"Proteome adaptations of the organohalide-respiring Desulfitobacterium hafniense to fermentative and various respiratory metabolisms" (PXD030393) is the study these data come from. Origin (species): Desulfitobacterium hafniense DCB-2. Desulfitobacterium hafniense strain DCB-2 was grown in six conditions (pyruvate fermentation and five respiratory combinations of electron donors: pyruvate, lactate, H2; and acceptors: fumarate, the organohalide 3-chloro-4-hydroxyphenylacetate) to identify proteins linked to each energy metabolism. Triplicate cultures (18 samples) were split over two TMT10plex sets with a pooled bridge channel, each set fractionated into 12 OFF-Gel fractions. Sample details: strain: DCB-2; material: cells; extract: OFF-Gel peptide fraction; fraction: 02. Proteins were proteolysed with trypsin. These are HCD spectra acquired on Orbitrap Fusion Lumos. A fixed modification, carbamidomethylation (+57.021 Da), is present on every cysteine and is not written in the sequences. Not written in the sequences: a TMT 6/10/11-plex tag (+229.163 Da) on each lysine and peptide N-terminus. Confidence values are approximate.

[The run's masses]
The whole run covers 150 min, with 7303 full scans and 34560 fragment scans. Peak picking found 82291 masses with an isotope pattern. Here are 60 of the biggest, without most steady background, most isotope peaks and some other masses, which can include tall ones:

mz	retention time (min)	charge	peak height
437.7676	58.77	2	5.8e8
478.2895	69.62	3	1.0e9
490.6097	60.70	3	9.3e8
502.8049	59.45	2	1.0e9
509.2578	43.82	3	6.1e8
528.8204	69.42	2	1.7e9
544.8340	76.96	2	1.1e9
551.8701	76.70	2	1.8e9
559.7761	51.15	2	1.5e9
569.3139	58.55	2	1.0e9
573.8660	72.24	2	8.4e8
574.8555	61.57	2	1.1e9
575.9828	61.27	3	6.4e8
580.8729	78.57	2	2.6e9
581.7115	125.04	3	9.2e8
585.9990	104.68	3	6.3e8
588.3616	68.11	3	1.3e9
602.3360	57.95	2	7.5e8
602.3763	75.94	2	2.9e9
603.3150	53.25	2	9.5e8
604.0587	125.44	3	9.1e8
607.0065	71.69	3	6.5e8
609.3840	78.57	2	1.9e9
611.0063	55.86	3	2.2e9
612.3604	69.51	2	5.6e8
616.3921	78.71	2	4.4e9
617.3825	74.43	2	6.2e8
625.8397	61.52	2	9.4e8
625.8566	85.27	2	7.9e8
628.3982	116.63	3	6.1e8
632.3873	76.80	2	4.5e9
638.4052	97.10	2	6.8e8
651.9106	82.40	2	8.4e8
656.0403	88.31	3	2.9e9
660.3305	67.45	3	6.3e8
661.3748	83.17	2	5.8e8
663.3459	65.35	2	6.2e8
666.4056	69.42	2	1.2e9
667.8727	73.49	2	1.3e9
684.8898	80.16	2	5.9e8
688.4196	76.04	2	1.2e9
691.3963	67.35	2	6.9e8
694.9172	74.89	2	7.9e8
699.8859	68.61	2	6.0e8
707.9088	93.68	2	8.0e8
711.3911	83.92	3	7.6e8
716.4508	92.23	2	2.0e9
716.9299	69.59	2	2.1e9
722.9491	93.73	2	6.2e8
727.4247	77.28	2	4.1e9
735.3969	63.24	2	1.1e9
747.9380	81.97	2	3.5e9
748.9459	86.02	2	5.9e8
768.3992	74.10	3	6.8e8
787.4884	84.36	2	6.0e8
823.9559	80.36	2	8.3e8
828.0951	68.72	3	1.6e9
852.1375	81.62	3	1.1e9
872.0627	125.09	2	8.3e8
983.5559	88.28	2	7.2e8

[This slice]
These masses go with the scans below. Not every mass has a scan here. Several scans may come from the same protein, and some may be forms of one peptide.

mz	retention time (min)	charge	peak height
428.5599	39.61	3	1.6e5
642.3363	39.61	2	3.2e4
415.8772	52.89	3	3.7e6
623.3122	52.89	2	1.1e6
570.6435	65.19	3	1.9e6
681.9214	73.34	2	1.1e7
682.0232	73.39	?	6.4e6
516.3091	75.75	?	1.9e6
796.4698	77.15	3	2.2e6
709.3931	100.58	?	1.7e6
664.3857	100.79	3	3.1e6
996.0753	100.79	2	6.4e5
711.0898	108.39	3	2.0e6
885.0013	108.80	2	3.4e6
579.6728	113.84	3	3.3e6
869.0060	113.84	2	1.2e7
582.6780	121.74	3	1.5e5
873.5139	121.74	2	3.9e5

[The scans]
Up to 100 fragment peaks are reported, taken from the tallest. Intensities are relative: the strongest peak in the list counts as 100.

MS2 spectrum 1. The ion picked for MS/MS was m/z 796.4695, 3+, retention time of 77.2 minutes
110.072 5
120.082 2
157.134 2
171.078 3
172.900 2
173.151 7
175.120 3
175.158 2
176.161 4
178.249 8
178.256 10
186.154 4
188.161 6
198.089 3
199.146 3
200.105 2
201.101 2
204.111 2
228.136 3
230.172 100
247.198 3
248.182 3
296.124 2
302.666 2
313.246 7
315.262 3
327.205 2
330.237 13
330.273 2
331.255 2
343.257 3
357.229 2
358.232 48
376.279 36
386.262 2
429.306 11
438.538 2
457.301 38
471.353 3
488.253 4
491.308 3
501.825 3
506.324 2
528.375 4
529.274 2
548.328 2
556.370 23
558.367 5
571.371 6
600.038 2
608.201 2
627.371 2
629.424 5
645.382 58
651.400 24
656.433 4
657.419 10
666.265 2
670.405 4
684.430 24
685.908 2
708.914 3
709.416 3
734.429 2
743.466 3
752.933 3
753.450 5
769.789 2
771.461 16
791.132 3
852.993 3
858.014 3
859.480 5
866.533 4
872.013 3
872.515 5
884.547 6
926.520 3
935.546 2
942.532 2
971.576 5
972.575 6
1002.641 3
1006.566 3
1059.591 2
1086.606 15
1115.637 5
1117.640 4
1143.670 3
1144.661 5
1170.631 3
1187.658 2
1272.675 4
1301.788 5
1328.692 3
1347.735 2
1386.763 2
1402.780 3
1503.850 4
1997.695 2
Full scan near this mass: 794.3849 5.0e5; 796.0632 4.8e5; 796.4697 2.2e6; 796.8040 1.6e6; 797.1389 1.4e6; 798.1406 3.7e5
Fragment ions: 376.279 is y1, 491.308 is y2, 548.328 is y3, 645.382 is y4, 1002.641 is y5, 501.825 is y5 2+, 558.367 is y6 2+, 1301.788 is y8, 651.400 is y8 2+, 708.914 is y9 2+, 1503.850 is y10, 358.232 is b1, 457.301 is b2, 556.370 is b3, 684.430 is b4, 771.461 is b5, 884.547 is b6, 971.576 is b7, 1086.606 is b8, 1272.675 is b10, 872.013 is b12 2+, 1006.566 is b15 2+, 627.371 is y4-H2O, 753.450 is b5-H2O, 866.533 is b6-H2O, 330.237 is a1, 429.306 is a2, 528.375 is a3, 656.433 is a4, 743.466 is a5, 199.146 is VV internal, 228.136 is VQ internal, 327.205 is VVQ internal, 471.353 is LK internal, 657.419 is GELK internal, 230.172 is whole tag, 709.416 is y9 2+ isotope, 972.575 is b7 isotope
Peptide: QVVQSISN[Deamidated]GELKPGDK, high, 99%
From: GntR domain protein (Dhaf_4413, B8FVL6)

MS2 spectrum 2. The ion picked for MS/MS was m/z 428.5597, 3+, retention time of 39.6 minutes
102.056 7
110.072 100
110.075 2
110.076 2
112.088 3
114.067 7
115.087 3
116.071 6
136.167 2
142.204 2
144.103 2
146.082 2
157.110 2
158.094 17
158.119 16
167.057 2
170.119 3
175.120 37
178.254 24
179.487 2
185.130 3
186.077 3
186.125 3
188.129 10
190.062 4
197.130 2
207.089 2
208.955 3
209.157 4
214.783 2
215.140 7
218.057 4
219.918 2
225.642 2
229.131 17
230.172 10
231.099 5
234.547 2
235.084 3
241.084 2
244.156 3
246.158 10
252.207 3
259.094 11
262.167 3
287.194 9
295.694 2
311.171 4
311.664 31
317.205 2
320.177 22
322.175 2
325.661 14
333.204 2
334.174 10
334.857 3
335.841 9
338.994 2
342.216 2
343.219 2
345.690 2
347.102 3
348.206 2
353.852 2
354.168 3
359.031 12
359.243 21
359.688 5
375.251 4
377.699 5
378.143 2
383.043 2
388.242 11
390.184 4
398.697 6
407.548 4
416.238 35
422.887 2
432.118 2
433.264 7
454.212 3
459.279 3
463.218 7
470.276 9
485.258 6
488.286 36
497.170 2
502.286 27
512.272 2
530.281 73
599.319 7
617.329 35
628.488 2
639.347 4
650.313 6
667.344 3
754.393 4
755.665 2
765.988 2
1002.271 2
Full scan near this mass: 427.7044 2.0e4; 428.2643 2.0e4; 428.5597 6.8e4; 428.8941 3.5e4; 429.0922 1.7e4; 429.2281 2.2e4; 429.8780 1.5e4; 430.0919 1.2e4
Fragment ions: 175.120 is y1, 246.158 is y2, 359.243 is y3, 488.286 is y4, 617.329 is y5, 754.393 is y6, 377.699 is y6 2+, 287.194 is b1, 416.238 is b2, 530.281 is b3, 667.344 is b4, 334.174 is b4 2+, 398.697 is b5 2+, 463.218 is b6 2+, 157.110 is y1-H2O, 158.094 is y1-NH3, 229.131 is y2-NH3, 342.216 is y3-NH3, 470.276 is y4-H2O, 599.319 is y5-H2O, 512.272 is b3-H2O, 650.313 is b4-NH3, 325.661 is b4-NH3 2+, 390.184 is b5-NH3 2+, 454.212 is b6-H2O 2+, 388.242 is a2, 502.286 is a3, 639.347 is a4, 422.887 is precursor-NH3 3+, 185.130 is IA internal, 231.099 is EE-CO internal, 241.084 is EE-H2O internal, 259.094 is EE internal, 102.056 is Imm-E, 110.072 is Imm-H, 112.088 is Imm-R-NH3, 230.172 is whole tag
Peptide: GENHEEIAR, high, 99%
From: UDP-N-acetylmuramate--L-alanine ligase (murC, Q24ZG1)

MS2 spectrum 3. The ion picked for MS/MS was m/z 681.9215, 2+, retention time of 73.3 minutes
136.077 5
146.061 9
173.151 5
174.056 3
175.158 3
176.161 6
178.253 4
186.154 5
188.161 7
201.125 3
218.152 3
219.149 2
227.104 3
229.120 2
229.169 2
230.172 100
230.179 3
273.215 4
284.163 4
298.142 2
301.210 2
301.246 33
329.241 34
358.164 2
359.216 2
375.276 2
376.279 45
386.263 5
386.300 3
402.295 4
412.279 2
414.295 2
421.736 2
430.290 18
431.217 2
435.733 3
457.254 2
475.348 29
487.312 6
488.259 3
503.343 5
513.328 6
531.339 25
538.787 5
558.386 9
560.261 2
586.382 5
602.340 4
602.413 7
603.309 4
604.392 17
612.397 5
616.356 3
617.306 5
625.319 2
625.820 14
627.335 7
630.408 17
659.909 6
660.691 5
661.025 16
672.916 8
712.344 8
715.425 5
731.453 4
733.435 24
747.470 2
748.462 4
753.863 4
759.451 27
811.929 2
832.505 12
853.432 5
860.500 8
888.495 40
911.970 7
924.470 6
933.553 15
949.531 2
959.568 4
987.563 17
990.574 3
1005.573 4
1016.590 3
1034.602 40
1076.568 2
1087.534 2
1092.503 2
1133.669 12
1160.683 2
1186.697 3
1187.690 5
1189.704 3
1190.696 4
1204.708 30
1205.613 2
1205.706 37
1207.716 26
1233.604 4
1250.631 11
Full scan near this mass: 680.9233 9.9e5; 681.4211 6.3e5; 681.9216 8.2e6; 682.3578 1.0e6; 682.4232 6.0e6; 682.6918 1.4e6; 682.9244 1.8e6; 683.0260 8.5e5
Fragment ions: 376.279 is y1, 475.348 is y2, 604.392 is y3, 733.435 is y4, 832.505 is y5, 933.553 is y6, 1034.602 is y7, 329.241 is b1, 430.290 is b2, 531.339 is b3, 630.408 is b4, 759.451 is b5, 888.495 is b6, 987.563 is b7, 586.382 is y3-H2O, 715.425 is y4-H2O, 1016.590 is y7-H2O, 412.279 is b2-H2O, 513.328 is b3-H2O, 612.397 is b4-H2O, 301.246 is a1, 402.295 is a2, 503.343 is a3, 602.413 is a4, 731.453 is a5, 860.500 is a6, 959.568 is a7, 672.916 is precursor-H2O 2+, 201.125 is TV internal, 229.120 is VE internal, 358.164 is VEE internal, 431.217 is TTVE internal, 230.172 is whole tag
Peptide: VTTVEEVK, high, 99%
From: XkdN-like protein (Dhaf_4806, B8FZ49)

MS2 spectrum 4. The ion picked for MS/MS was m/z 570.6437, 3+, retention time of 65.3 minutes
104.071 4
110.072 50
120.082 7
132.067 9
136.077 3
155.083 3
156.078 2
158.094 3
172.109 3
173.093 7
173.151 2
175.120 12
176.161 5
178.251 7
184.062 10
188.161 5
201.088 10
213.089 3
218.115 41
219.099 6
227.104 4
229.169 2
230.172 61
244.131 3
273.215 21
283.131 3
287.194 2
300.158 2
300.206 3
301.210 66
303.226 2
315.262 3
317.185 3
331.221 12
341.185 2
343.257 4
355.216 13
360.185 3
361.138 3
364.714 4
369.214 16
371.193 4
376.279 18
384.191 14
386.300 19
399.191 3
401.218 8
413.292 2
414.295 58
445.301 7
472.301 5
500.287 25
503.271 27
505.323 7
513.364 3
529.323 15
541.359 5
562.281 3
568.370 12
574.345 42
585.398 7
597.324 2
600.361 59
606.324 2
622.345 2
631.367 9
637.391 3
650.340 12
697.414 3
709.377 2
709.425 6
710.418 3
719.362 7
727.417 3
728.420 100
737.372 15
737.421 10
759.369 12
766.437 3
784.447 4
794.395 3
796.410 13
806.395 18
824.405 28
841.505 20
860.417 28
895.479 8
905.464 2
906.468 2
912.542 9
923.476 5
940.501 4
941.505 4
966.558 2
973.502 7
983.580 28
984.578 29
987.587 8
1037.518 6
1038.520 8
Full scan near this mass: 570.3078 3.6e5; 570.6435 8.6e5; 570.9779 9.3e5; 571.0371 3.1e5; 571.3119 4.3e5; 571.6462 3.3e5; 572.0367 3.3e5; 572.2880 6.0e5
Fragment ions: 175.120 is y1, 401.218 is y3, 500.287 is y4, 759.369 is y7, 860.417 is y8, 973.502 is y9, 343.257 is b1, 472.301 is b2, 529.323 is b3, 600.361 is b4, 737.421 is b5, 369.214 is b5 2+, 158.094 is y1-NH3, 384.191 is y3-NH3, 315.262 is a1, 709.425 is a5, 361.138 is TGSD internal, 399.191 is SDVP internal, 110.072 is Imm-H, 230.172 is whole tag
Peptide: IEGAHITGSDVPER, high, 99%
From: UDP-N-acetylmuramate--L-alanine ligase (murC, Q24ZG1)

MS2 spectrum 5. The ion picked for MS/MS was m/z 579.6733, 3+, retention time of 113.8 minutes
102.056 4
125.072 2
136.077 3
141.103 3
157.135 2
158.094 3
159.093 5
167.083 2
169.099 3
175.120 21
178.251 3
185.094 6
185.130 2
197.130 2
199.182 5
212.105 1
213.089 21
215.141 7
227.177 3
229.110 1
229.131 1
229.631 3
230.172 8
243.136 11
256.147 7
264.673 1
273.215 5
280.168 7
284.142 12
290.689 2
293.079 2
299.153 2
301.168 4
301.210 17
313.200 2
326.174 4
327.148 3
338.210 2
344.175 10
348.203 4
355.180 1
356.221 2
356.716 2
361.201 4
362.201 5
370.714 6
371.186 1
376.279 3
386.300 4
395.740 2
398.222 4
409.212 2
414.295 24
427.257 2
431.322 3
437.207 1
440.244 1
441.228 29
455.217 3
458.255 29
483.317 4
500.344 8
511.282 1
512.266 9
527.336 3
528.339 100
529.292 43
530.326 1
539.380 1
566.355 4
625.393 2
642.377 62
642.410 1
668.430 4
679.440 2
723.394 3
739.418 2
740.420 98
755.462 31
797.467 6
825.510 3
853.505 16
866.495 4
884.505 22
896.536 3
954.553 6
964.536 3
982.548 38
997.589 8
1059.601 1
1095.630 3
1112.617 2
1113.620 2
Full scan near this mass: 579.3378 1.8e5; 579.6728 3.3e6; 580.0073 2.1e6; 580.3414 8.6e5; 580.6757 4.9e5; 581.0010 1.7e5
Fragment ions: 175.120 is y1, 361.201 is y2, 458.255 is y3, 229.631 is y3 2+, 529.292 is y4, 642.377 is y5, 755.462 is y6, 884.505 is y7, 997.589 is y8, 1112.617 is y9, 301.210 is b1, 414.295 is b2, 528.339 is b3, 625.393 is b4, 740.420 is b5, 853.505 is b6, 982.548 is b7, 1095.630 is b8, 158.094 is y1-NH3, 344.175 is y2-NH3, 440.244 is y3-H2O, 441.228 is y3-NH3, 511.282 is y4-H2O, 512.266 is y4-NH3, 866.495 is y7-H2O, 723.394 is b5-NH3, 964.536 is b7-H2O, 273.215 is a1, 386.300 is a2, 500.344 is a3, 825.510 is a6, 954.553 is a7, 141.103 is AP-CO internal, 157.135 is IA-CO internal, 169.099 is AP internal, 185.094 is PD-CO internal, 185.130 is IA internal, 199.182 is II-CO internal, 212.105 is NP internal, 213.089 is PD internal, 215.141 is LE-CO internal, 227.177 is II internal, 243.136 is LE internal, 256.147 is PW-CO internal, 284.142 is PW internal, 326.174 is PDL internal, 338.210 is LEI-H2O internal, 355.180 is APW internal, 356.221 is LEI internal, 427.257 is EIIA internal, 455.217 is PDLE internal, 102.056 is Imm-E, 159.093 is Imm-W, 230.172 is whole tag, 1113.620 is y9 isotope
Peptide: ALNPDLEIIAPWR, high, 99%
From: Argininosuccinate synthase (argG, B8FWX2)

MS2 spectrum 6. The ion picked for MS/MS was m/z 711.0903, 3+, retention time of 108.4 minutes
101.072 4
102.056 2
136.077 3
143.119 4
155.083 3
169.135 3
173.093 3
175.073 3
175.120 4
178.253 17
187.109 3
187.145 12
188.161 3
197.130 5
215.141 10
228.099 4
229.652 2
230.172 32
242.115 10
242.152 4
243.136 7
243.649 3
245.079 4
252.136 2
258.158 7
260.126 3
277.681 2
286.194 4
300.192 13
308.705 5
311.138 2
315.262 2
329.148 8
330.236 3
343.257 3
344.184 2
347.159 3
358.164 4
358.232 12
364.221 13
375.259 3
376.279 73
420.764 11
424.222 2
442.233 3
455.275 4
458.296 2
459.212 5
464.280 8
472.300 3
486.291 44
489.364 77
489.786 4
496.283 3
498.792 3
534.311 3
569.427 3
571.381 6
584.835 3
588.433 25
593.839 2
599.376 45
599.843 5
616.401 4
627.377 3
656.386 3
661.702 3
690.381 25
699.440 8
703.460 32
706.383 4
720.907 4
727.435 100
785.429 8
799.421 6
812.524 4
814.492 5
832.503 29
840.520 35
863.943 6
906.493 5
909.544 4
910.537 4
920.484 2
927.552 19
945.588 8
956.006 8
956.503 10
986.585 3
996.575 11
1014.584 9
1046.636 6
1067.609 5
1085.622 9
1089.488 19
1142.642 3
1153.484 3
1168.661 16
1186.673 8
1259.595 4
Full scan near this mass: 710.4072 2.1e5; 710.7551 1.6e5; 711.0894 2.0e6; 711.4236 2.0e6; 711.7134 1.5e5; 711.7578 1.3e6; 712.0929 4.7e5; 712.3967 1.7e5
Fragment ions: 376.279 is y1, 489.364 is y2, 588.433 is y3, 703.460 is y4, 832.503 is y5, 945.588 is y6, 1046.636 is y7, 358.232 is b1, 486.291 is b2, 599.376 is b3, 727.435 is b4, 840.520 is b5, 927.552 is b6, 1014.584 is b7, 1085.622 is b8, 1186.673 is b9, 814.492 is y5-H2O, 909.544 is b6-H2O, 996.575 is b7-H2O, 1067.609 is b8-H2O, 1168.661 is b9-H2O, 330.236 is a1, 458.296 is a2, 571.381 is a3, 699.440 is a4, 812.524 is a5, 986.585 is a7, 155.083 is AT-H2O internal, 173.093 is AT internal, 175.073 is SS internal, 187.145 is TL-CO internal, 197.130 is TL-H2O internal, 215.141 is TL internal, 242.115 is SAT-H2O internal, 242.152 is QL internal, 243.136 is LE internal, 245.079 is ED internal, 260.126 is SAT internal, 344.184 is TLE internal, 347.159 is SSAT internal, 358.164 is LED internal, 459.212 is TLED internal, 101.072 is Imm-Q, 102.056 is Imm-E, 230.172 is whole tag
Peptide: QQLQISSATLEDVLK, high, 99%
From: Abi family protein (Dhaf_4658, B8FXQ4)

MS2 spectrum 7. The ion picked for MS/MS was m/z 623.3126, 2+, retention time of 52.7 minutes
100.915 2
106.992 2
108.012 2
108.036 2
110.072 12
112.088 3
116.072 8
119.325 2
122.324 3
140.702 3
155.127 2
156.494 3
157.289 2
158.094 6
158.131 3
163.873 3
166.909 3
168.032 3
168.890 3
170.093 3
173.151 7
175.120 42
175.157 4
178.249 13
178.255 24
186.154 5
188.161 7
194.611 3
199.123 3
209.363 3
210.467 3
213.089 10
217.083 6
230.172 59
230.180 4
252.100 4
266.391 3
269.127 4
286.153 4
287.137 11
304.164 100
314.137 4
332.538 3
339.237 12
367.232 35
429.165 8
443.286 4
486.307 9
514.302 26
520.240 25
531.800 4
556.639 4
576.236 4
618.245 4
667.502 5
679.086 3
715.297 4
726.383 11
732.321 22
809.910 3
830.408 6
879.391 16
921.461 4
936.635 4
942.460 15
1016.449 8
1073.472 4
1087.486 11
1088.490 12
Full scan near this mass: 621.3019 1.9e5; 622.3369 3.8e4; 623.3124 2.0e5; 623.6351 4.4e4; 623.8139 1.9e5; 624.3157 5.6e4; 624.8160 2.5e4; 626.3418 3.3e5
Fragment ions: 175.120 is y1, 304.164 is y2, 520.240 is y4, 732.321 is y6, 879.391 is y7, 367.232 is b1, 514.302 is b2, 726.383 is b4, 942.460 is b6, 158.094 is y1-NH3, 286.153 is y2-H2O, 287.137 is y2-NH3, 618.245 is y5-NH3, 715.297 is y6-NH3, 339.237 is a1, 486.307 is a2, 213.089 is PD internal, 217.083 is DT internal, 314.137 is PDT internal, 429.165 is PDTD internal, 110.072 is Imm-H, 112.088 is Imm-R-NH3, 230.172 is whole tag
Peptide: HFPDTDER, high, 98%
From: 2-C-methyl-D-erythritol 2,4-cyclodiphosphate synthase (ispF, B8G1T9)

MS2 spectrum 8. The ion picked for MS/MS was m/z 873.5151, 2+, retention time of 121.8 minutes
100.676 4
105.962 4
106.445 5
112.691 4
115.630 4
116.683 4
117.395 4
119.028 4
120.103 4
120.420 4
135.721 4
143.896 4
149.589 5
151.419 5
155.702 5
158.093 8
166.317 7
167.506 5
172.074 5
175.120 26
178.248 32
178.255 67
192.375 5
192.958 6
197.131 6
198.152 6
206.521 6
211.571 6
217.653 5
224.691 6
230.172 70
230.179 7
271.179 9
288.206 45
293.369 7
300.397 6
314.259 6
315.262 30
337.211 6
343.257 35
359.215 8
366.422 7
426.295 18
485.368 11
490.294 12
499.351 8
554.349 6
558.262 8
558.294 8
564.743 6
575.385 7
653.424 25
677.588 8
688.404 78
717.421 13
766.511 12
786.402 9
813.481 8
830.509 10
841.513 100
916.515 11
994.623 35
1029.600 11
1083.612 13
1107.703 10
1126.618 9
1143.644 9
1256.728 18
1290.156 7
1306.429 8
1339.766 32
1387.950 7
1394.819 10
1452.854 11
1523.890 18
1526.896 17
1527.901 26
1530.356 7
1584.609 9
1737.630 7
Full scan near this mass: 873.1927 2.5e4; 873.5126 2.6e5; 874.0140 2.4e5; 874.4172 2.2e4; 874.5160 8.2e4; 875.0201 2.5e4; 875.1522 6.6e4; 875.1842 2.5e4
Fragment ions: 175.120 is y1, 288.206 is y2, 688.404 is y6, 916.515 is y8, 1029.600 is y9, 1143.644 is y10, 1256.728 is y11, 343.257 is b1, 490.294 is b2, 717.421 is b4, 830.509 is b5, 158.093 is y1-NH3, 271.179 is y2-NH3, 558.294 is y5-NH3, 786.402 is y7-NH3, 1126.618 is y10-NH3, 1339.766 is y12-CH4SO, 426.295 is b2-CH4SO, 653.424 is b4-CH4SO, 766.511 is b5-CH4SO, 813.481 is b5-NH3, 994.623 is b7-CH4SO, 1107.703 is b8-CH4SO, 1394.819 is b11-CH4SO, 315.262 is a1, 575.385 is a3, 841.513 is precursor-CH4SO 2+, 230.172 is whole tag
Peptide: LM[Oxidation]INILDLTGEIR, high, 99%
From: GntR domain protein (Dhaf_4413, B8FVL6)

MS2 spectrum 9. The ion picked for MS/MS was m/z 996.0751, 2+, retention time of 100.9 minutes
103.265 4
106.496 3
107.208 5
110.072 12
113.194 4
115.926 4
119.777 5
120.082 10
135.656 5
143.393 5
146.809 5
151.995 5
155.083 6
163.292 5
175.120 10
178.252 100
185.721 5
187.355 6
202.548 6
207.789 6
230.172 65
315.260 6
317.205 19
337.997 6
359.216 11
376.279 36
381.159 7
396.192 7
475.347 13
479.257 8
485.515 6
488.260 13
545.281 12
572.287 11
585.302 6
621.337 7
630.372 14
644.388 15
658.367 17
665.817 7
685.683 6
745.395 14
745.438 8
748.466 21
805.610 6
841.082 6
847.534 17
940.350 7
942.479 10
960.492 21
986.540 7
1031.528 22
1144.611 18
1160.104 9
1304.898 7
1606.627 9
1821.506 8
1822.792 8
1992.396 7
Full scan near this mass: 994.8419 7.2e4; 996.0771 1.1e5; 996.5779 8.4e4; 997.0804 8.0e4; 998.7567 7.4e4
Fragment ions: 376.279 is y1, 475.347 is y2, 748.466 is y4, 847.534 is y5, 359.216 is b1, 488.260 is b2, 545.281 is b3, 658.367 is b4, 745.395 is b5, 960.492 is b7, 1031.528 is b8, 1144.611 is b9, 942.479 is b7-H2O, 630.372 is a4, 230.172 is whole tag
Peptide: EEGISSQAIVCLVK, high, 99%
From: 2-C-methyl-D-erythritol 2,4-cyclodiphosphate synthase (ispF, B8G1T9)

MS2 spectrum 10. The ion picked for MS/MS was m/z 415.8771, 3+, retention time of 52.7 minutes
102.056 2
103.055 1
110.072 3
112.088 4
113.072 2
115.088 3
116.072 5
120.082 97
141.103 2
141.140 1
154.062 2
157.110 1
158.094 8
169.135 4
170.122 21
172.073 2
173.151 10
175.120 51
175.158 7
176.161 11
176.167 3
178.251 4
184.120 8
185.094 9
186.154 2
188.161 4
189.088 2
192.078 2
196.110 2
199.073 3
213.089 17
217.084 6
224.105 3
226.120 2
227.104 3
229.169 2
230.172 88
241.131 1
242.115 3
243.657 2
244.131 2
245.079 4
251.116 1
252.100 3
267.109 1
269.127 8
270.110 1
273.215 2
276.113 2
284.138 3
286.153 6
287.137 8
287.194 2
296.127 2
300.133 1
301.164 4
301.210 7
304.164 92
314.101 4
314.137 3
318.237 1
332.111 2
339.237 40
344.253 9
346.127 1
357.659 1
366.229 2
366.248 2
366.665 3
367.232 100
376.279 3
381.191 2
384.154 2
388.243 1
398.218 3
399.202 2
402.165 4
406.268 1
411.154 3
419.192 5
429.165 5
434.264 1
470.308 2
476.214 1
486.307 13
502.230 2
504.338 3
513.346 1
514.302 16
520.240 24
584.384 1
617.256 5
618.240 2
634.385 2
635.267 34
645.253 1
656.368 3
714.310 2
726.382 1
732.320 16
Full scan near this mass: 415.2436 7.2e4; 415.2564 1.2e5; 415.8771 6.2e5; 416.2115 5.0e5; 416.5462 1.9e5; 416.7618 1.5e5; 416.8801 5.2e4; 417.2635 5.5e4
Same neutral mass as scan 7, in a different charge state and at about the same time. The peaks in common include that scan's b1, b2, b4, y1, y2, y4 and y6.
Fragment ions: 175.120 is y1, 304.164 is y2, 419.192 is y3, 520.240 is y4, 635.267 is y5, 732.320 is y6, 366.665 is y6 2+, 367.232 is b1, 184.120 is b1 2+, 514.302 is b2, 726.382 is b4, 157.110 is y1-H2O, 158.094 is y1-NH3, 286.153 is y2-H2O, 287.137 is y2-NH3, 402.165 is y3-NH3, 502.230 is y4-H2O, 617.256 is y5-H2O, 618.240 is y5-NH3, 714.310 is y6-H2O, 357.659 is y6-H2O 2+, 339.237 is a1, 486.307 is a2, 185.094 is PD-CO internal, 189.088 is DT-CO internal, 199.073 is DT-H2O internal, 213.089 is PD internal, 217.084 is DT internal, 245.079 is DE internal, 296.127 is PDT-H2O internal, 314.101 is DTD-H2O internal, 314.137 is PDT internal, 332.111 is DTD internal, 346.127 is TDE internal, 429.165 is PDTD internal, 102.056 is Imm-E, 110.072 is Imm-H, 112.088 is Imm-R-NH3, 120.082 is Imm-F, 230.172 is whole tag
Peptide: HFPDTDER, high, 99%
From: 2-C-methyl-D-erythritol 2,4-cyclodiphosphate synthase (ispF, B8G1T9)

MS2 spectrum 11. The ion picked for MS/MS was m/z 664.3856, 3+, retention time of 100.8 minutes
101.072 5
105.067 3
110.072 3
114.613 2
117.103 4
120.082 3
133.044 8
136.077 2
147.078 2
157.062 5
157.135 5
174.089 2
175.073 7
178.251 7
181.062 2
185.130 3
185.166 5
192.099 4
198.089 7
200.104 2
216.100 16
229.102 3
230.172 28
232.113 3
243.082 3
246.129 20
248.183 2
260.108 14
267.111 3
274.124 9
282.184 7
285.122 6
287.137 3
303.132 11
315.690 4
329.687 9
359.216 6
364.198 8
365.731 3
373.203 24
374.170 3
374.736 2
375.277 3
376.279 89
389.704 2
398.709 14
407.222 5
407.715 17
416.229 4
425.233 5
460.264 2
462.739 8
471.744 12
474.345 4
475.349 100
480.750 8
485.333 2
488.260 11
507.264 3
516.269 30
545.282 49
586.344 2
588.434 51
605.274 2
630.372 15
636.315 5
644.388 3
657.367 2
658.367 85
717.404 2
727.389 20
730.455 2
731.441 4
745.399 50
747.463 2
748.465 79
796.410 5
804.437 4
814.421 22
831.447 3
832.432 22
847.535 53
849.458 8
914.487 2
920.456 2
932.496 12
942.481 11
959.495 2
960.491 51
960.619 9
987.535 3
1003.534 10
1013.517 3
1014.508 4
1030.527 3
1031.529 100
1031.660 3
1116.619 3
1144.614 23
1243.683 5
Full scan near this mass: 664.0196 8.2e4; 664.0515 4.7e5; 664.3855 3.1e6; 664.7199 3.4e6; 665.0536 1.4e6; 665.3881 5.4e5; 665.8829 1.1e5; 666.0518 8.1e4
The same neutral mass as scan 9, in a different charge state and at about the same time. Shared peaks include scan 9's b5, b7, b8, b9, y1, y2, y4 and y5.
Fragment ions: 376.279 is y1, 475.349 is y2, 588.434 is y3, 748.465 is y4, 374.736 is y4 2+, 847.535 is y5, 960.619 is y6, 1031.660 is y7, 359.216 is b1, 488.260 is b2, 545.282 is b3, 658.367 is b4, 745.399 is b5, 832.432 is b6, 960.491 is b7, 1031.529 is b8, 1144.614 is b9, 1243.683 is b10, 730.455 is y4-H2O, 731.441 is y4-NH3, 727.389 is b5-H2O, 814.421 is b6-H2O, 942.481 is b7-H2O, 1013.517 is b8-H2O, 1014.508 is b8-NH3, 460.264 is a2, 630.372 is a4, 717.404 is a5, 804.437 is a6, 932.496 is a7, 1003.534 is a8, 1116.619 is a9, 147.078 is SS-CO internal, 157.062 is SS-H2O internal, 157.135 is AI-CO internal, 175.073 is SS internal, 185.130 is AI internal, 198.089 is SQ-H2O internal, 200.104 is QA internal, 216.100 is SQ internal, 232.113 is VC-CO internal, 246.129 is CL-CO internal, 260.108 is VC internal, 274.124 is CL internal, 285.122 is SSQ-H2O internal, 287.137 is SQA internal, 303.132 is SSQ internal, 374.170 is SSQA internal, 101.072 is Imm-Q, 133.044 is Imm-C(cam), 230.172 is whole tag
Peptide: EEGISSQAIVCLVK, high, 99%
From: 2-C-methyl-D-erythritol 2,4-cyclodiphosphate synthase (ispF, B8G1T9)

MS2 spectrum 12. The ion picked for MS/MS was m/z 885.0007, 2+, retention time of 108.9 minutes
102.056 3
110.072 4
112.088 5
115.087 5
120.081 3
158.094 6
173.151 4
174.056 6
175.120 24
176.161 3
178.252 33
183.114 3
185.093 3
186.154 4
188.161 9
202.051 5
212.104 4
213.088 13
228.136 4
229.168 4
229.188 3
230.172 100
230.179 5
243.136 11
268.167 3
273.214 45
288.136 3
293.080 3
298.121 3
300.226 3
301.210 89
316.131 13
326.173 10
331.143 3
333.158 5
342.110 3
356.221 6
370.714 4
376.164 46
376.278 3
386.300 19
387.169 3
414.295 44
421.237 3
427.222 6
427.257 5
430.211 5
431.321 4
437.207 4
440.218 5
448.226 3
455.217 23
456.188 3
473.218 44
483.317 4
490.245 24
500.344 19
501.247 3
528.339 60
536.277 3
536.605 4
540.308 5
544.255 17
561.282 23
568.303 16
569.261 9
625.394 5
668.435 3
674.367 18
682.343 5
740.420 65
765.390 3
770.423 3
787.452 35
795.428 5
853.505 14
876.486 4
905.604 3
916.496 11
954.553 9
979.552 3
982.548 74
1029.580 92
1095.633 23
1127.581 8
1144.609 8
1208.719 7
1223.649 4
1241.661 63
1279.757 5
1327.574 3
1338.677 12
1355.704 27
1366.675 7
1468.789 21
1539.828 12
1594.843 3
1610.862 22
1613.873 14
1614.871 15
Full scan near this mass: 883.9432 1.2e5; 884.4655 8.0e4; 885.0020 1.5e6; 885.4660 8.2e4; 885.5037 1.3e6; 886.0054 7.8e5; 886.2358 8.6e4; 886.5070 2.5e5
Compared with scan 5, this peptide measures about 31.99 Da heavier. The peaks in common include scan 5's b2, b3, b4, b5, b6, b7, b8 and y1. Moved by the same mass: scan 5's y3 to 490.245, y4 to 561.282, y5 to 674.367, y6 to 787.452, y7 to 916.496.
Fragment ions: 175.120 is y1, 490.245 is y3, 561.282 is y4, 674.367 is y5, 787.452 is y6, 916.496 is y7, 1029.580 is y8, 1144.609 is y9, 1241.661 is y10, 1355.704 is y11, 1468.789 is y12, 301.210 is b1, 414.295 is b2, 528.339 is b3, 625.394 is b4, 740.420 is b5, 853.505 is b6, 982.548 is b7, 1095.633 is b8, 1208.719 is b9, 1279.757 is b10, 158.094 is y1-NH3, 376.164 is y2-NH3, 473.218 is y3-NH3, 544.255 is y4-NH3, 770.423 is y6-NH3, 1127.581 is y9-NH3, 1223.649 is y10-H2O, 1338.677 is y11-NH3, 273.214 is a1, 386.300 is a2, 500.344 is a3, 954.553 is a7, 876.486 is precursor-NH3 2+, 185.093 is PD-CO internal, 212.104 is NP internal, 213.088 is PD internal, 228.136 is LN internal, 243.136 is LE internal, 288.136 is PW[Dioxidation]-CO internal, 316.131 is PW[Dioxidation] internal, 326.173 is PDL internal, 356.221 is LEI internal, 387.169 is APW[Dioxidation] internal, 427.257 is EIIA internal, 440.218 is LNPD internal, 455.217 is PDLE internal, 568.303 is PDLEI internal, 102.056 is Imm-E, 112.088 is Imm-R-NH3, 230.172 is whole tag
Peptide: ALNPDLEIIAPW[Dioxidation]R, fairly high, 90%
From: Argininosuccinate synthase (argG, B8FWX2)

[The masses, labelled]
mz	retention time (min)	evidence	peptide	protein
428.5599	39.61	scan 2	GENHEEIAR	murC
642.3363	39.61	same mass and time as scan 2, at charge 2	GENHEEIAR	murC
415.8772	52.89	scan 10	HFPDTDER	ispF
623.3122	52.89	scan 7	HFPDTDER	ispF
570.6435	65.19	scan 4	IEGAHITGSDVPER	murC
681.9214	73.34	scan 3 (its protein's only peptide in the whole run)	VTTVEEVK	XkdN-like protein (B8FZ49) (rests on one peptide)
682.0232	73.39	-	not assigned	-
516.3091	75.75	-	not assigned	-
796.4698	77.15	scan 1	QVVQSISN[Deamidated]GELKPGDK	GntR domain protein (B8FVL6)
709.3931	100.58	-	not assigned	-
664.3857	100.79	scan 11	EEGISSQAIVCLVK	ispF
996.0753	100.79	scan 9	EEGISSQAIVCLVK	ispF
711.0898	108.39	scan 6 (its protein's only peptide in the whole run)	QQLQISSATLEDVLK	Abi family protein (B8FXQ4) (rests on one peptide)
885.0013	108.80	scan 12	ALNPDLEIIAPW[Dioxidation]R	argG
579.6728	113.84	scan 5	ALNPDLEIIAPWR	argG
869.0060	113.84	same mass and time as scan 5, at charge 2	ALNPDLEIIAPWR	argG
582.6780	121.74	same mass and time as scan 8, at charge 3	LM[Oxidation]INILDLTGEIR	GntR domain protein (B8FVL6)
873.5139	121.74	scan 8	LM[Oxidation]INILDLTGEIR	GntR domain protein (B8FVL6)

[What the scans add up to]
- Scans 1 and 8: 2 peptides of GntR domain protein (Dhaf_4413, B8FVL6). These scans cover residues 18-33 and 169-181 of its 241 residues.
- Scans 2 and 4: 2 peptides of UDP-N-acetylmuramate--L-alanine ligase (murC, Q24ZG1). These scans cover residues 25-38 and 73-81 of its 449 residues.
- Scans 7, 9, 10 and 11: 2 peptides of 2-C-methyl-D-erythritol 2,4-cyclodiphosphate synthase (ispF, B8G1T9). These scans cover residues 61-68 and 144-157 of its 158 residues.